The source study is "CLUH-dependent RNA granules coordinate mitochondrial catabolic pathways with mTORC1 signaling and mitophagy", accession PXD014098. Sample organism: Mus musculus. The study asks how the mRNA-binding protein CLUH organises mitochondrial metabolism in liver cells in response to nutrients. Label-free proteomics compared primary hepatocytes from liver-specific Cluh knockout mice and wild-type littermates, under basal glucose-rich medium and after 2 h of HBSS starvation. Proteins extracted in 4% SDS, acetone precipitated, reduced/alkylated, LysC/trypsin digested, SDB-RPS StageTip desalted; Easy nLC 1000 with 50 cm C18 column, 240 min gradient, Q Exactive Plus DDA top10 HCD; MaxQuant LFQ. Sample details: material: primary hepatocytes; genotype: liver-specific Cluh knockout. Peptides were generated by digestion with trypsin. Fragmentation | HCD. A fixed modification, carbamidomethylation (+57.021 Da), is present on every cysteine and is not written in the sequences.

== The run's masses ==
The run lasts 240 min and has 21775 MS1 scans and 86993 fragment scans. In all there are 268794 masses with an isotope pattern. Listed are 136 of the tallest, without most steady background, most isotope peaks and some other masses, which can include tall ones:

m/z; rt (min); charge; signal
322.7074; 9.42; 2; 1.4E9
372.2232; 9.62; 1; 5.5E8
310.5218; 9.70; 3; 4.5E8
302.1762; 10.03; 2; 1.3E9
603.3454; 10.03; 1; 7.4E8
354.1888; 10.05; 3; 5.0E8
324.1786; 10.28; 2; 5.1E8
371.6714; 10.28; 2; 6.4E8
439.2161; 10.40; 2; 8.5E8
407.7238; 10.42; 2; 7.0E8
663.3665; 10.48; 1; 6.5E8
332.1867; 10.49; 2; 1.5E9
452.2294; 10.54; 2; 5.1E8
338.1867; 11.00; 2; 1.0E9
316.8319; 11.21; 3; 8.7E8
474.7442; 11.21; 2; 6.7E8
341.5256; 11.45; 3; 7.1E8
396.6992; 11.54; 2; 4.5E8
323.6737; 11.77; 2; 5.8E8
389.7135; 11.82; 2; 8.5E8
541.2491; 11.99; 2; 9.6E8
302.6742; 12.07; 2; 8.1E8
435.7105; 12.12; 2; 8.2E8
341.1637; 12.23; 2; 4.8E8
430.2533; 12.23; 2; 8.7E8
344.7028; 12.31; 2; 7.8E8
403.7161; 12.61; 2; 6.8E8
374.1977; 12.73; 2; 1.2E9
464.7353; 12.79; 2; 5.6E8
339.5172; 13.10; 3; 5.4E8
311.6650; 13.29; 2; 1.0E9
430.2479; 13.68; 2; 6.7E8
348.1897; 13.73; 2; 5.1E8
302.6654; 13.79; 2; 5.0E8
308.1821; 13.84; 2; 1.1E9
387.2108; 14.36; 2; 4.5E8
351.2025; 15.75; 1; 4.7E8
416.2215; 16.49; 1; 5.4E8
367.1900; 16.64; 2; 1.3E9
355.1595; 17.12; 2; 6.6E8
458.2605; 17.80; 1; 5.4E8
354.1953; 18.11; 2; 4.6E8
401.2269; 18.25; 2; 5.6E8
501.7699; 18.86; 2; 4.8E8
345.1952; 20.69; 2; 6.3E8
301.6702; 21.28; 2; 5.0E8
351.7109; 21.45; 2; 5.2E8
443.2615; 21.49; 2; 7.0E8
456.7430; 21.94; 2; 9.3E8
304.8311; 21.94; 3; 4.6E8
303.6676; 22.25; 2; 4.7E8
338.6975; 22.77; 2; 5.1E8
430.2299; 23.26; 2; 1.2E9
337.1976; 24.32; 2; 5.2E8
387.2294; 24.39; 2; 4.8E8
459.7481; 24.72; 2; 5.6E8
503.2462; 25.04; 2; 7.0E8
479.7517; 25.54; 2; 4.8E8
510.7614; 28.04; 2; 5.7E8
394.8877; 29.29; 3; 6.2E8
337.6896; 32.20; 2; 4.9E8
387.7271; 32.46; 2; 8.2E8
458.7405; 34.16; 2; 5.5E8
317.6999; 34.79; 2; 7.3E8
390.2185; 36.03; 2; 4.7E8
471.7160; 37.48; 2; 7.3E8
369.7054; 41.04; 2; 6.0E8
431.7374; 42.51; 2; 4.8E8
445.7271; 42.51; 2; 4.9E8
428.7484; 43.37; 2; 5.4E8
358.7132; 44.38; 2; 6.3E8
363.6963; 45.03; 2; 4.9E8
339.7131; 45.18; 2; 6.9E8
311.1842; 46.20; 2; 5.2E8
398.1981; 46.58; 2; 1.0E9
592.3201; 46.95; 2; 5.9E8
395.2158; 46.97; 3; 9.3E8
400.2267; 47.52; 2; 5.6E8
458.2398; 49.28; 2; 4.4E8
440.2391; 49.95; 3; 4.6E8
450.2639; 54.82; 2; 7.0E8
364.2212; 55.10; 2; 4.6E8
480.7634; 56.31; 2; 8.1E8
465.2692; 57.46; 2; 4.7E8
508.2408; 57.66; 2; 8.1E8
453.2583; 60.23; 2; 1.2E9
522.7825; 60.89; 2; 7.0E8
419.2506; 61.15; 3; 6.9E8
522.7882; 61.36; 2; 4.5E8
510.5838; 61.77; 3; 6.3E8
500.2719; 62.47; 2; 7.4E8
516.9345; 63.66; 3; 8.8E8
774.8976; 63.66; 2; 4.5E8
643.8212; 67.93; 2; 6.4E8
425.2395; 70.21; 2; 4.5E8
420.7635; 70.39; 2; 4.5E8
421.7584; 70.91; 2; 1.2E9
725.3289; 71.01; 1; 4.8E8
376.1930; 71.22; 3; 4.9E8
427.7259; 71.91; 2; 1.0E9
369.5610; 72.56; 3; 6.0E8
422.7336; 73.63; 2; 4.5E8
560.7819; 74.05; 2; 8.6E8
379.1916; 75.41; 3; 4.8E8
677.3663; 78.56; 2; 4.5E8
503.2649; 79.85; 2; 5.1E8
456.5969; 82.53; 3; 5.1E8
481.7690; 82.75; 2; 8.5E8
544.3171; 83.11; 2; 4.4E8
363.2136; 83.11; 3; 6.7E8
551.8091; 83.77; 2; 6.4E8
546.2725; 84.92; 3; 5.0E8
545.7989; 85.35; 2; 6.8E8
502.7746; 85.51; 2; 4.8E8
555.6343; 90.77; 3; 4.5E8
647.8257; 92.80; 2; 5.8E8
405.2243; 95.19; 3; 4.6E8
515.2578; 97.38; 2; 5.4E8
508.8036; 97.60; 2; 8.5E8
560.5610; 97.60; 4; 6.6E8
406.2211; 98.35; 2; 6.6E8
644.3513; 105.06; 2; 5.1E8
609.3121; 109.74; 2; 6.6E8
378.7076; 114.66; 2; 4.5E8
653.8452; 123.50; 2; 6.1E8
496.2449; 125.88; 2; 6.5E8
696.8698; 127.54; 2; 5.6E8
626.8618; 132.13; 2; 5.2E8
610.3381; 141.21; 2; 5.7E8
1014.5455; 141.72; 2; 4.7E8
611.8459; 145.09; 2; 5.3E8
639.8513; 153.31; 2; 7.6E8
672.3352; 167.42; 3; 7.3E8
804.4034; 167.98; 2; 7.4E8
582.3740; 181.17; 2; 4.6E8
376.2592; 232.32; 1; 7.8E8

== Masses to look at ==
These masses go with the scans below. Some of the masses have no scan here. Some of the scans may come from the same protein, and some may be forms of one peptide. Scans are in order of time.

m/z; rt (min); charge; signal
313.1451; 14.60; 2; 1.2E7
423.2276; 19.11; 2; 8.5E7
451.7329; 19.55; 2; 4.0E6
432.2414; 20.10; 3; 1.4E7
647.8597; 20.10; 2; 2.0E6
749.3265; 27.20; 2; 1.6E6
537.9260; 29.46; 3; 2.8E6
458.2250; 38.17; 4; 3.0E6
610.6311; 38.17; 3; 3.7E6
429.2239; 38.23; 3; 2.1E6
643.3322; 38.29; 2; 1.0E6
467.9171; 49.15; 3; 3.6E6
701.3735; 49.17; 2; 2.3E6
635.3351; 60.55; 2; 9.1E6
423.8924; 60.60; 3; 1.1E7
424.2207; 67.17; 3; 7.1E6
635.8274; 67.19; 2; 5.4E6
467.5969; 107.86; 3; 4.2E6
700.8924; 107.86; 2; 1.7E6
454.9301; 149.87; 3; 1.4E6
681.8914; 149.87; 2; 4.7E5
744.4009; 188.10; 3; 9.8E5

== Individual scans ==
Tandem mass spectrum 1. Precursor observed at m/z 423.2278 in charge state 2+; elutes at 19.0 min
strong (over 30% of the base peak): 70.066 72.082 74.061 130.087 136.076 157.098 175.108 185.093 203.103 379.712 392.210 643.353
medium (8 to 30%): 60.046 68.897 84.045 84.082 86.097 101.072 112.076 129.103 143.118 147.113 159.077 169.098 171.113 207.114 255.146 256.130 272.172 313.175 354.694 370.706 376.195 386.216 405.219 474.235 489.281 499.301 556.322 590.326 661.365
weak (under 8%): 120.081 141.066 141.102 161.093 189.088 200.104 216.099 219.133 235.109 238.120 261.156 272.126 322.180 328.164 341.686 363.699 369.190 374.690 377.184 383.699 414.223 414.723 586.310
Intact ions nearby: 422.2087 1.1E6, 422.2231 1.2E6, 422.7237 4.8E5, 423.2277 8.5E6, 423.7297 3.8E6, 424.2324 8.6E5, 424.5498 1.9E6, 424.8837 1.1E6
Marked peaks: no assignments
Sequence: none found

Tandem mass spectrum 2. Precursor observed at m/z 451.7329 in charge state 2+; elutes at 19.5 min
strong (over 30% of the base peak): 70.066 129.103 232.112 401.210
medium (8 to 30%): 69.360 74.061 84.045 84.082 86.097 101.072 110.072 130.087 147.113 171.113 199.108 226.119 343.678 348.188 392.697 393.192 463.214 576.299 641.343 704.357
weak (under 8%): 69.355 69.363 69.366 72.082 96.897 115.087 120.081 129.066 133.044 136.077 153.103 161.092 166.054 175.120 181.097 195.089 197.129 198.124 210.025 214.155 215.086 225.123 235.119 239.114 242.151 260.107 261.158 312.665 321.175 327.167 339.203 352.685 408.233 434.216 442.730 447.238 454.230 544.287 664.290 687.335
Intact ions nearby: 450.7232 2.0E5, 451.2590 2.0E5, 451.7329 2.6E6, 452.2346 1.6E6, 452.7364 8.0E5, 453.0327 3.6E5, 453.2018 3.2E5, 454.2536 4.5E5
Marked peaks:
70.066 → immonium P
74.061 → a1
84.045 → immonium Q-NH3
84.082 → immonium K-NH3
86.097 → immonium L/I
101.072 → immonium Q
129.103 → y1-H2O
130.087 → y1-NH3
147.113 → y1
171.113 → a2
181.097 → b2-H2O
198.124 → int. PQ-CO
199.108 → b2
214.155 → int. QI-CO
226.119 → int. PQ
232.112 → y4²⁺
242.151 → int. QI
261.158 → y2
327.167 → b3
339.203 → int. PQI
343.678 → y6-H2O²⁺
348.188 → y3
352.685 → y6²⁺
392.697 → y7-NH3²⁺
401.210 → y7²⁺
442.730 → parent-H2O²⁺
454.230 → int. PQID
463.214 → y4
576.299 → y5
687.335 → y6-NH3
704.357 → y6
Sequence: TPQIDSNK, near certain, 99%

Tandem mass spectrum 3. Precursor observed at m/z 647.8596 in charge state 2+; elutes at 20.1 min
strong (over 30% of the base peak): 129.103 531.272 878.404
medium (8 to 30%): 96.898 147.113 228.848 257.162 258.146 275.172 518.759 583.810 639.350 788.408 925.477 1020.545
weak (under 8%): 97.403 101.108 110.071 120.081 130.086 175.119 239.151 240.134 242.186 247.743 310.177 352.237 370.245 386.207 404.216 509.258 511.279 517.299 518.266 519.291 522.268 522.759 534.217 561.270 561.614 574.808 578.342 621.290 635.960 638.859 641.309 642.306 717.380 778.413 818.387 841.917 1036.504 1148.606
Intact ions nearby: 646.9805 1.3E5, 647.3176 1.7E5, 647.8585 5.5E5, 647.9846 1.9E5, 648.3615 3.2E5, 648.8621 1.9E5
Marked peaks:
101.108 → a1
110.071 → immonium H
129.103 → y1-H2O
130.086 → y1-NH3
147.113 → y1
242.186 → b2
257.162 → y2-H2O
258.146 → y2-NH3
275.172 → y2
352.237 → b3-H2O
370.245 → b3
386.207 → y3-H2O
404.216 → y3
517.299 → y4
518.266 → y9-H2O²⁺
518.759 → y9-NH3²⁺
574.808 → b10²⁺
578.342 → b5
583.810 → y10²⁺
638.859 → parent-H2O²⁺
639.350 → parent-NH3²⁺
717.380 → y6
778.413 → b7
788.408 → y7
925.477 → y8
1020.545 → b9
1036.504 → y9-NH3
1148.606 → b10
Sequence: KLQHAAELEQK, near certain, 99%

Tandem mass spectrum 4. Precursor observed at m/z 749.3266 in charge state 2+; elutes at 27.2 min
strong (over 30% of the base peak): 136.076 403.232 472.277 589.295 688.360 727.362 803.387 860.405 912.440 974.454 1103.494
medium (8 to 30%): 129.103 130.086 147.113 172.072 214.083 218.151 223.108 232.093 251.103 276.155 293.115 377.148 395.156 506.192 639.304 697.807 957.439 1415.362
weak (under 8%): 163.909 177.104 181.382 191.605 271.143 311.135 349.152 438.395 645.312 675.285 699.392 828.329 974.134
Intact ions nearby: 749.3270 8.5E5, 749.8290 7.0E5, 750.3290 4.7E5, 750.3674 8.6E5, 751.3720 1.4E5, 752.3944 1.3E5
Marked peaks:
129.103 → y1-H2O
130.086 → y1-NH3
136.076 → immonium Y
147.113 → y1
172.072 → int. NG
214.083 → b3-H2O
218.151 → y2
223.108 → int. SY-CO
232.093 → b3
251.103 → int. SY
293.115 → int. YE
377.148 → b4-H2O
395.156 → b4
403.232 → y4
506.192 → b5-H2O
589.295 → y6
688.360 → y7
803.387 → y8
860.405 → y9
957.439 → y10-NH3
974.454 → y10
1103.494 → y11
Sequence: SGSYENGDVGEGQAK, near certain, 99%

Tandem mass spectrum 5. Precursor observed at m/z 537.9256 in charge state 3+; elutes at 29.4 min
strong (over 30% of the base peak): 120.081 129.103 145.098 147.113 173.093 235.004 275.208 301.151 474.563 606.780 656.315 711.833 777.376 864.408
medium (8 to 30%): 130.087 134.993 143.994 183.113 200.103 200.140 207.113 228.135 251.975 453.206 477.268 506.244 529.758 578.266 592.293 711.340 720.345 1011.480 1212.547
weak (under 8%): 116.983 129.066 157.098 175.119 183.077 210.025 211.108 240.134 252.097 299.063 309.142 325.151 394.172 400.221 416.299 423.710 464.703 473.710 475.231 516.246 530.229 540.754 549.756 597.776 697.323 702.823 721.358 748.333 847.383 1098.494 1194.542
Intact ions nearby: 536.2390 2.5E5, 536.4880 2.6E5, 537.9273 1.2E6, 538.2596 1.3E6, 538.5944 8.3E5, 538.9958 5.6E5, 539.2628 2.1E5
Marked peaks:
120.081 → immonium F
129.103 → y1-H2O
130.087 → y1-NH3
145.098 → a2
147.113 → y1
157.098 → int. VG
173.093 → b2
200.103 → int. AQ
200.140 → int. QV-CO
228.135 → int. QV
275.208 → y2
301.151 → b3
400.221 → b4
477.268 → y4
506.244 → y9²⁺
540.754 → y10-H2O²⁺
549.756 → y10²⁺
578.266 → y11²⁺
592.293 → y5
597.776 → y12-H2O²⁺
606.780 → y12²⁺
656.315 → y13²⁺
711.340 → y14-H2O²⁺
711.833 → y14-NH3²⁺
720.345 → y6
777.376 → y7
847.383 → y8-NH3
864.408 → y8
1011.480 → y9
1098.494 → y10
1194.542 → y12-H2O
1212.547 → y12
Sequence: TAQVGGSFSGQDSDKK, near certain, 99%

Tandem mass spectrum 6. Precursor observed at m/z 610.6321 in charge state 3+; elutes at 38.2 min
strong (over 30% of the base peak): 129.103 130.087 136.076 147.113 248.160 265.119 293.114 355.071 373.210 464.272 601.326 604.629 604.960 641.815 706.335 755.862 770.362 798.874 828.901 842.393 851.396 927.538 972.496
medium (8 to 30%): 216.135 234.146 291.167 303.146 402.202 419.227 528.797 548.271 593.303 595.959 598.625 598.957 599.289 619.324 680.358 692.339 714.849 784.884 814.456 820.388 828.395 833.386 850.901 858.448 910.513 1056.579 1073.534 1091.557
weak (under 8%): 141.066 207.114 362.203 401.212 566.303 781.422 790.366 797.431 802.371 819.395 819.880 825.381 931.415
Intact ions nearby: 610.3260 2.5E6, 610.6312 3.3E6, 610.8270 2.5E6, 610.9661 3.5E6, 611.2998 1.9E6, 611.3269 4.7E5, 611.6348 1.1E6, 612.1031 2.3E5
Marked peaks:
129.103 → y1-H2O
130.087 → y1-NH3
136.076 → immonium Y
147.113 → y1
216.135 → y2-H2O
234.146 → y2
291.167 → y3
303.146 → b2-NH3
401.212 → y4-H2O
402.202 → y4-NH3
419.227 → y4
548.271 → y5
566.303 → b4
604.629 → parent-H2O³⁺
604.960 → parent-NH3³⁺
641.815 → b10²⁺
680.358 → b5
706.335 → b11²⁺
755.862 → y13²⁺
770.362 → b12²⁺
790.366 → b13-NH3²⁺
798.874 → b13²⁺
802.371 → y7-NH3
819.395 → y7
833.386 → b14-H2O²⁺
842.393 → b14²⁺
931.415 → y8-NH3
Sequence: YRVFNTTERDEQGSK, near certain, 99%

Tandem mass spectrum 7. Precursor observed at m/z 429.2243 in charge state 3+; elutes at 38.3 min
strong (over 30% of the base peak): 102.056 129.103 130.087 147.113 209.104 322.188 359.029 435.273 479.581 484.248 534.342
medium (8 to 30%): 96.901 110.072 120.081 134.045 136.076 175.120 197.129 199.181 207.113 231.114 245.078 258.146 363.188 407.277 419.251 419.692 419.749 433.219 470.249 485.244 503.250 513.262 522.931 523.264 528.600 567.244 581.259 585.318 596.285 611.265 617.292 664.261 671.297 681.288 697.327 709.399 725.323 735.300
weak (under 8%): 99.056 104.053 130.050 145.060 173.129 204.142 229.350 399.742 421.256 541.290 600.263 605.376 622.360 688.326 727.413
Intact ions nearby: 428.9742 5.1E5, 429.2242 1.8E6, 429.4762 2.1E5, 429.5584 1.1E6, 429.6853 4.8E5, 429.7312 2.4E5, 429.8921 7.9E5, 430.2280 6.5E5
Marked peaks:
104.053 → immonium M
110.072 → immonium H
129.103 → y1-H2O
130.087 → y1-NH3
147.113 → y1
209.104 → b2
322.188 → b3
363.188 → y3
407.277 → a4
435.273 → b4
503.250 → y5-CH4SO
534.342 → b5
567.244 → y5
605.376 → b6
617.292 → y6-CH4SO
664.261 → y6-NH3
681.288 → y6
688.326 → y7-CH4SO
735.300 → y7-NH3
Sequence: AHLIVANGM(ox)TDK, near certain, 99%

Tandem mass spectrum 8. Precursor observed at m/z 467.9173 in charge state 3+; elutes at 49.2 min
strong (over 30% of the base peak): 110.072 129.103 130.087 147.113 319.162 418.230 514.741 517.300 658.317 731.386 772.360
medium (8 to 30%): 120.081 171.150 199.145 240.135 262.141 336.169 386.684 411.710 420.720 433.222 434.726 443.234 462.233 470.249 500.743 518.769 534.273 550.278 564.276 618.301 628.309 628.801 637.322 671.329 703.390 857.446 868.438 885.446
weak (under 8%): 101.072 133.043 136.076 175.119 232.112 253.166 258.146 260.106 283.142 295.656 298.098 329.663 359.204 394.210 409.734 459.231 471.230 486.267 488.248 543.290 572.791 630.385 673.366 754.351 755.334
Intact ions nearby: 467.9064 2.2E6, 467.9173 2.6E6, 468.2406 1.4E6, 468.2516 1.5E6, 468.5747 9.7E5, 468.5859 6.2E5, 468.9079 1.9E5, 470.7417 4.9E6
Marked peaks:
129.103 → y1-H2O
130.087 → y1-NH3
147.113 → y1
171.150 → int. VV-CO
199.145 → int. VV
253.166 → b2-NH3
262.141 → y2
319.162 → y3
329.663 → b6²⁺
386.684 → b7²⁺
418.230 → y4
486.267 → b4
517.300 → y5
543.290 → b5
630.385 → y6
658.317 → b6
754.351 → b7-H2O
755.334 → b7-NH3
772.360 → b7
857.446 → a8
885.446 → b8
Sequence: LRSEGDNIVVGDK, near certain, 99%
Probably co-isolated: NAREFLHCVQK/3 at m/z 467.91, with b4 471.230, y4 534.273, b5 618.301, y5 671.329, b6 731.386

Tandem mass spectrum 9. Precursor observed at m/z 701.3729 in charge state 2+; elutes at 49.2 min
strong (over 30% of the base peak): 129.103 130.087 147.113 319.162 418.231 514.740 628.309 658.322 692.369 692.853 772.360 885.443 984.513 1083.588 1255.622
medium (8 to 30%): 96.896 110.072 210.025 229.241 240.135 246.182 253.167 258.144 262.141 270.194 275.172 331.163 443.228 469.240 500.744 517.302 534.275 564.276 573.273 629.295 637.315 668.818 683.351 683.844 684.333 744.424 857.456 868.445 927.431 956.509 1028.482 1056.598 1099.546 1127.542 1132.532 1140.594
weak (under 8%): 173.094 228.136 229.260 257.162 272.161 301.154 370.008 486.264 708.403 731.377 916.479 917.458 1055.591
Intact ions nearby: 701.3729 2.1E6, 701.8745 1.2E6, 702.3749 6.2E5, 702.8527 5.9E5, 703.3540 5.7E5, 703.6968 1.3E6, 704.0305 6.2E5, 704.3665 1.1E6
The same neutral mass as scan 8, at another charge and at about the same time. Recurring here: that scan's b6, b7, b8, y1, y2, y3, y4 and y5.
Marked peaks:
129.103 → y1-H2O
130.087 → y1-NH3
147.113 → y1
228.136 → int. NI
253.167 → b2-NH3
262.141 → y2
270.194 → b2
301.154 → y3-H2O
319.162 → y3
418.231 → y4
443.228 → b8²⁺
469.240 → b4-NH3
486.264 → b4
514.740 → y10-NH3²⁺
517.302 → y5
628.309 → b12²⁺
658.322 → b6
692.369 → parent-H2O²⁺
692.853 → parent-NH3²⁺
744.424 → y7
772.360 → b7
857.456 → a8
885.443 → b8
916.479 → y9
984.513 → b9
1028.482 → y10-NH3
1055.591 → a10
1083.588 → b10
1132.532 → y11
1140.594 → b11
1255.622 → b12
Sequence: LRSEGDNIVVGDK, near certain, 99%

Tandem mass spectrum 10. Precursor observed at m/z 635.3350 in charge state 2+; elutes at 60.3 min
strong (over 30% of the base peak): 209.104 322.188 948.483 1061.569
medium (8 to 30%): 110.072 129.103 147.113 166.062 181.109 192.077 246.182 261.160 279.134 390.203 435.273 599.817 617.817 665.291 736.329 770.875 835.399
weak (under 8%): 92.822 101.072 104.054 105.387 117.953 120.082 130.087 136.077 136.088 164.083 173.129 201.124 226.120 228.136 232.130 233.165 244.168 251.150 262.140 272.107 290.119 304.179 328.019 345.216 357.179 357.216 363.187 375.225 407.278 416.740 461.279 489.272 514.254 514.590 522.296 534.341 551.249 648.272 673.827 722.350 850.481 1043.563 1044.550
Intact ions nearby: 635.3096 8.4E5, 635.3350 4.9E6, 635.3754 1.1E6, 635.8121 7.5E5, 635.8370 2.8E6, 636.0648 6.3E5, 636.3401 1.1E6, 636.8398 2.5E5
Relative to scan 7, this peptide measures about 16.00 Da lighter. Recurring here: that scan's b2, b3, b4, b5, y1 and y3. Moved by the same mass: scan 7's y5 to 551.249, y6 to 665.291.
Marked peaks:
104.054 → immonium M
110.072 → immonium H
129.103 → y1-H2O
130.087 → y1-NH3
147.113 → y1
181.109 → a2
209.104 → b2
251.150 → int. HL
262.140 → y2
272.107 → int. GMT-H2O
290.119 → int. GMT
304.179 → b3-H2O
322.188 → b3
363.187 → y3
407.278 → a4
435.273 → b4
534.341 → b5
551.249 → y5
599.817 → y11²⁺
648.272 → y6-NH3
665.291 → y6
736.329 → y7
835.399 → y8
948.483 → y9
1043.563 → y10-H2O
1044.550 → y10-NH3
1061.569 → y10
Sequence: AHLIVANGMTDK, near certain, 99%

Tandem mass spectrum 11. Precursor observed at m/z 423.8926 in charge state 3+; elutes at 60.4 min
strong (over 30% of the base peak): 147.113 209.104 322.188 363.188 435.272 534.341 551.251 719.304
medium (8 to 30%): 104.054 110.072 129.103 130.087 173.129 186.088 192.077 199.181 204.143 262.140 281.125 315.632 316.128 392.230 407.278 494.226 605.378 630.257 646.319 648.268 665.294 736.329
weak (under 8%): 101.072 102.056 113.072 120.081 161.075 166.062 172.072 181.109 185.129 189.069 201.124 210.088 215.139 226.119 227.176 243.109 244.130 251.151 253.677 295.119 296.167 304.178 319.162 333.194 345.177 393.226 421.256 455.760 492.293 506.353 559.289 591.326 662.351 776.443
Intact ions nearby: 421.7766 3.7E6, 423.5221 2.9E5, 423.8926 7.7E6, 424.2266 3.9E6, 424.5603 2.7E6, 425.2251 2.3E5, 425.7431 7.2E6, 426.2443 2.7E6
The same neutral mass as scan 10, in a different charge state and at about the same time. Recurring here: scan 10's b4, b5, y1, y2, y3, y5, y6 and y7.
Marked peaks:
104.054 → immonium M
110.072 → immonium H
129.103 → y1-H2O
130.087 → y1-NH3
147.113 → y1
161.075 → int. GM-CO
172.072 → int. NG
181.109 → a2
186.088 → int. AN
189.069 → int. GM
199.181 → int. LI-CO
209.104 → b2
227.176 → int. LI
243.109 → int. ANG
244.130 → y2-H2O
251.151 → int. HL
262.140 → y2
304.178 → b3-H2O
322.188 → b3
345.177 → y3-H2O
363.188 → y3
407.278 → a4
435.272 → b4
494.226 → y4
534.341 → b5
551.251 → y5
605.378 → b6
648.268 → y6-NH3
665.294 → y6
719.304 → y7-NH3
736.329 → y7
776.443 → b8
Sequence: AHLIVANGMTDK, near certain, 99%

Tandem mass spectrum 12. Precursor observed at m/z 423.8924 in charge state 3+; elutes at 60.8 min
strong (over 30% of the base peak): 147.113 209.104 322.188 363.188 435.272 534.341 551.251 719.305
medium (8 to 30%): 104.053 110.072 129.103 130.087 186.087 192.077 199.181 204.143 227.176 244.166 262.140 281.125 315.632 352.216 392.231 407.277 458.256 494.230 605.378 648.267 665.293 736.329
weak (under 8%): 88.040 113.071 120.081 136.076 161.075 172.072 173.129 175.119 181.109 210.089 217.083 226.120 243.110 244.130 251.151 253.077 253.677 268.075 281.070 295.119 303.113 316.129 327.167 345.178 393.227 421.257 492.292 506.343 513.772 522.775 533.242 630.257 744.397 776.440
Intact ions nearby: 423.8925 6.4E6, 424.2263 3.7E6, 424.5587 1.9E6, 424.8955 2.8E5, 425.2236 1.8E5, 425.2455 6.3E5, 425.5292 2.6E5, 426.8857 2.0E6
Same neutral mass as scan 10, in a different charge state and at about the same time. Shared peaks include that scan's b4, b5, y1, y2, y3, y5, y6 and y7.
Marked peaks:
88.040 → immonium D
104.053 → immonium M
110.072 → immonium H
129.103 → y1-H2O
130.087 → y1-NH3
147.113 → y1
172.072 → int. NG
181.109 → a2
186.087 → int. AN
199.181 → int. LI-CO
209.104 → b2
217.083 → int. TD
227.176 → int. LI
243.110 → int. ANG
244.130 → y2-H2O
251.151 → int. HL
262.140 → y2
303.113 → int. NGM
322.188 → b3
345.178 → y3-H2O
363.188 → y3
407.277 → a4
435.272 → b4
494.230 → y4
506.343 → a5
522.775 → y10-NH3²⁺
533.242 → y5-H2O
534.341 → b5
551.251 → y5
605.378 → b6
648.267 → y6-NH3
665.293 → y6
719.305 → y7-NH3
736.329 → y7
776.440 → b8
Sequence: AHLIVANGMTDK, near certain, 99%

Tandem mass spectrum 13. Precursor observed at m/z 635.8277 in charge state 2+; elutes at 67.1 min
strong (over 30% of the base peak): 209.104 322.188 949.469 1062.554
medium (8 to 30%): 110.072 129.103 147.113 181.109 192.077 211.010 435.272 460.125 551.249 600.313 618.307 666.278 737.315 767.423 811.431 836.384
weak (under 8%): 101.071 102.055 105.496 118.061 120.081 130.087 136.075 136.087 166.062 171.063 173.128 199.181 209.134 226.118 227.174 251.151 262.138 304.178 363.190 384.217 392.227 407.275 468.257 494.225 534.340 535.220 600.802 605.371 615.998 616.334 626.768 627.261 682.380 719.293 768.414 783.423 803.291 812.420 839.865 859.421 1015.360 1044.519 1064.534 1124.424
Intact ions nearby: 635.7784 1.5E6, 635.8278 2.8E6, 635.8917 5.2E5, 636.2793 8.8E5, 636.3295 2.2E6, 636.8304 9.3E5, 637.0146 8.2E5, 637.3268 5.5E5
Against scan 11, this peptide measures about 0.98 Da heavier. The peaks in common include that scan's b3, b4, b5, y1, y2, y3, y4 and y5. Moved by the same mass: scan 11's y6 to 666.278, y7 to 737.315.
Marked peaks:
110.072 → immonium H
129.103 → y1-H2O
130.087 → y1-NH3
147.113 → y1
181.109 → a2
199.181 → int. LI-CO
209.104 → b2
227.174 → int. LI
251.151 → int. HL
262.138 → y2
304.178 → b3-H2O
322.188 → b3
363.190 → y3
407.275 → a4
435.272 → b4
494.225 → y4
534.340 → b5
551.249 → y5
600.313 → y11²⁺
666.278 → y6
737.315 → y7
836.384 → y8
949.469 → y9
1062.554 → y10
Sequence: AHLIVAN(deam)GMTDK, near certain, 99%

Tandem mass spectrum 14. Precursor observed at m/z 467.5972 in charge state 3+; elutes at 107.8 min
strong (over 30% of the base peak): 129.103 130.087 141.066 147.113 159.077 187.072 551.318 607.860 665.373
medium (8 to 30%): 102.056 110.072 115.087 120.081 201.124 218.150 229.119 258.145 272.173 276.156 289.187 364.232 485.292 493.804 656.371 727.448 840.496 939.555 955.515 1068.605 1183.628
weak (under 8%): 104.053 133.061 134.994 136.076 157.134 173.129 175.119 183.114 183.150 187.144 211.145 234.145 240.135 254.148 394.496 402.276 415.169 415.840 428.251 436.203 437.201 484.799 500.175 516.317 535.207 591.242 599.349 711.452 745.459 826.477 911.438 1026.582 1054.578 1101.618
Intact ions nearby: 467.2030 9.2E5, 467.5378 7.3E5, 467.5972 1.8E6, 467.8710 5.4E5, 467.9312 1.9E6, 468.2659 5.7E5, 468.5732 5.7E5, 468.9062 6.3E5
Marked peaks:
102.056 → immonium E
129.103 → y1-H2O
130.087 → y1-NH3
147.113 → y1
159.077 → a2
173.129 → int. TV-CO
183.114 → int. TV-H2O
187.072 → b2
201.124 → int. TV
229.119 → int. DL
258.145 → y2-H2O
276.156 → y2
364.232 → y6-H2O²⁺
484.799 → y8-H2O²⁺
485.292 → y8-NH3²⁺
493.804 → y8²⁺
551.318 → y9²⁺
599.349 → y10-NH3²⁺
607.860 → y10²⁺
656.371 → y11-H2O²⁺
665.373 → y11²⁺
727.448 → y6-H2O
745.459 → y6
Sequence: ADLDQLRLTVEK, near certain, 99%

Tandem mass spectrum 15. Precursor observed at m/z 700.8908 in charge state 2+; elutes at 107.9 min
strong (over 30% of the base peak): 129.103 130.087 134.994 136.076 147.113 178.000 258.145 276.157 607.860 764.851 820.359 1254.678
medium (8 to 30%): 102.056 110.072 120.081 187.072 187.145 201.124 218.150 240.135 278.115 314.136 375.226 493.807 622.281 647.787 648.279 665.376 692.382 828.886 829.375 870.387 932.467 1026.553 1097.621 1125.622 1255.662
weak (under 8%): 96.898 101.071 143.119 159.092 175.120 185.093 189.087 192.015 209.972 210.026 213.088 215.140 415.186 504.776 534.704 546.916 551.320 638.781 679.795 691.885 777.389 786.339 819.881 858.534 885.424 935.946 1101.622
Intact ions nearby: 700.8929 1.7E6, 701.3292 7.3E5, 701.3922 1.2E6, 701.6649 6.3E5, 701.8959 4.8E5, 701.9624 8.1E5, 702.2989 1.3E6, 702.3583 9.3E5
Same neutral mass as scan 14, in a different charge state and at about the same time. The peaks in common include scan 14's b2, y1, y2, y8²⁺, y9²⁺, y10²⁺ and y11²⁺.
Marked peaks:
101.071 → immonium Q
102.056 → immonium E
129.103 → y1-H2O
130.087 → y1-NH3
147.113 → y1
187.072 → b2
187.145 → int. LT-CO
201.124 → int. TV
215.140 → int. LT
258.145 → y2-H2O
276.157 → y2
375.226 → y3
415.186 → b4
493.807 → y8²⁺
504.776 → b9-H2O²⁺
551.320 → y9²⁺
607.860 → y10²⁺
665.376 → y11²⁺
691.885 → parent-H2O²⁺
692.382 → parent-NH3²⁺
858.534 → y7
1026.553 → b9
1101.622 → y9
1125.622 → b10
1254.678 → b11
Sequence: ADLDQLRLTVEK, near certain, 99%

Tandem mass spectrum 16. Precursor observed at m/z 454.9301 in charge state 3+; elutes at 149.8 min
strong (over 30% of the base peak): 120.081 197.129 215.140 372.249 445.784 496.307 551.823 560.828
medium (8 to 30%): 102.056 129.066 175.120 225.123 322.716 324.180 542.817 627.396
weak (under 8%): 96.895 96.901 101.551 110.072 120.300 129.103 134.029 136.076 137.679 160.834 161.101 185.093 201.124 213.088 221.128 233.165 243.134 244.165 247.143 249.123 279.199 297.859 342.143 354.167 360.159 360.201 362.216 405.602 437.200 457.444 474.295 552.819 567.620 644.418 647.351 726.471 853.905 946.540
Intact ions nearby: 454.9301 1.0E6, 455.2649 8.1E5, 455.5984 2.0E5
Marked peaks:
102.056 → a1
120.081 → immonium F
175.120 → y1
201.124 → int. SL
215.140 → a2
221.128 → int. TF-CO
225.123 → b2-H2O
243.134 → b2
247.143 → int. FV
249.123 → int. TF
279.199 → y4²⁺
322.716 → y5²⁺
354.167 → b3-H2O
372.249 → y6²⁺
445.784 → y7²⁺
496.307 → y8²⁺
551.823 → y9-H2O²⁺
560.828 → y9²⁺
627.396 → y5-NH3
644.418 → y5
726.471 → y6-NH3
Sequence: EIETFVSLLRR, near certain, 99%

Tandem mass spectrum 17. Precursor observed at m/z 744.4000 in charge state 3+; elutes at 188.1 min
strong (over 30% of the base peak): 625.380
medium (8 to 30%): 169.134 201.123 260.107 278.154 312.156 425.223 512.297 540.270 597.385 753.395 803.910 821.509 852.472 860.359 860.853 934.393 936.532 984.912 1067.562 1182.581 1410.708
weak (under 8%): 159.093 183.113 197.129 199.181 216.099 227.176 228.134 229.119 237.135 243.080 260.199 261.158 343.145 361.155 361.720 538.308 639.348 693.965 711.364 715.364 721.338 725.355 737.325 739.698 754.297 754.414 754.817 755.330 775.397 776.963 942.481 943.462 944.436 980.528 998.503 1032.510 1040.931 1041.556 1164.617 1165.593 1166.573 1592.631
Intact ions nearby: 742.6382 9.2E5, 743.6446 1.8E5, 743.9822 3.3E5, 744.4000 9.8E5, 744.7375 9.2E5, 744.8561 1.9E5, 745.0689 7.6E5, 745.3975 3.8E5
Marked peaks:
169.134 → int. PV-CO
197.129 → int. PV
201.123 → int. DL-CO
216.099 → int. SQ
228.134 → int. QV
229.119 → int. DL
261.158 → int. LF
278.154 → y2
312.156 → int. PVD
361.720 → b7²⁺
425.223 → y3
512.297 → b5
538.308 → y4
540.270 → int. PVDLD
597.385 → a6
625.380 → b6
639.348 → y5
753.395 → y6
803.910 → y14²⁺
821.509 → b8
852.472 → y7
936.532 → b9
980.528 → y8
1067.562 → y9
1164.617 → b11
1182.581 → y10
1410.708 → y12
Sequence: NRGIAIPVDLDSQVNTLFMK, near certain, 99%

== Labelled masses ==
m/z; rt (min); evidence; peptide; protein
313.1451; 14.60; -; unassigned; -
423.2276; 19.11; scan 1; unassigned; -
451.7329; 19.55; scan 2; TPQIDSNK; Itpr2
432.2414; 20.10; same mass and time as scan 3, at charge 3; KLQHAAELEQK; Itpr2
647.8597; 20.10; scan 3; KLQHAAELEQK; Itpr2
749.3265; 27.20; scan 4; SGSYENGDVGEGQAK; Itpr2
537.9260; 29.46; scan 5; TAQVGGSFSGQDSDKK; Itpr2
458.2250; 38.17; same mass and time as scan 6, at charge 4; YRVFNTTERDEQGSK; Itpr2
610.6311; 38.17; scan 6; YRVFNTTERDEQGSK; Itpr2
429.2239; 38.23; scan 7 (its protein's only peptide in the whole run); AHLIVANGM(ox)TDK; Elovl2 (rests on one peptide)
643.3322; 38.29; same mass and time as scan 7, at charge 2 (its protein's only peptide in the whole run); AHLIVANGM(ox)TDK; Elovl2 (rests on one peptide)
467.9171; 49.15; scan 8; LRSEGDNIVVGDK; Itpr2
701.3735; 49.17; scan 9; LRSEGDNIVVGDK; Itpr2
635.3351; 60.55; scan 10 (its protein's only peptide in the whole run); AHLIVANGMTDK; Elovl2 (rests on one peptide)
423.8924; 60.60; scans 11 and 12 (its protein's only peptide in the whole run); AHLIVANGMTDK; Elovl2 (rests on one peptide)
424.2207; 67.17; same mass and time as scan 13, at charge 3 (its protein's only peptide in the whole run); AHLIVAN(deam)GMTDK; Elovl2 (rests on one peptide)
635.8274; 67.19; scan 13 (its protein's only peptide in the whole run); AHLIVAN(deam)GMTDK; Elovl2 (rests on one peptide)
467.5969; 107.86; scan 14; ADLDQLRLTVEK; Itpr2
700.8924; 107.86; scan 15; ADLDQLRLTVEK; Itpr2
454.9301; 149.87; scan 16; EIETFVSLLRR; Itpr2
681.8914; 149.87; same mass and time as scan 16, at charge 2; EIETFVSLLRR; Itpr2
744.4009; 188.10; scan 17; NRGIAIPVDLDSQVNTLFMK; Itpr2

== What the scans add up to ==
- Scans 2, 3, 4, 5, 6, 8, 9, 14, 15, 16 and 17: 9 peptides of Inositol 1,4,5-trisphosphate-gated calcium channel ITPR2 (Itpr2, Q9Z329). These scans cover residues 91-101, 169-181, 614-624, 1114-1125, 1133-1147, 1168-1175, 1546-1565, 1723-1738 and 2178-2192 of its 2701 residues.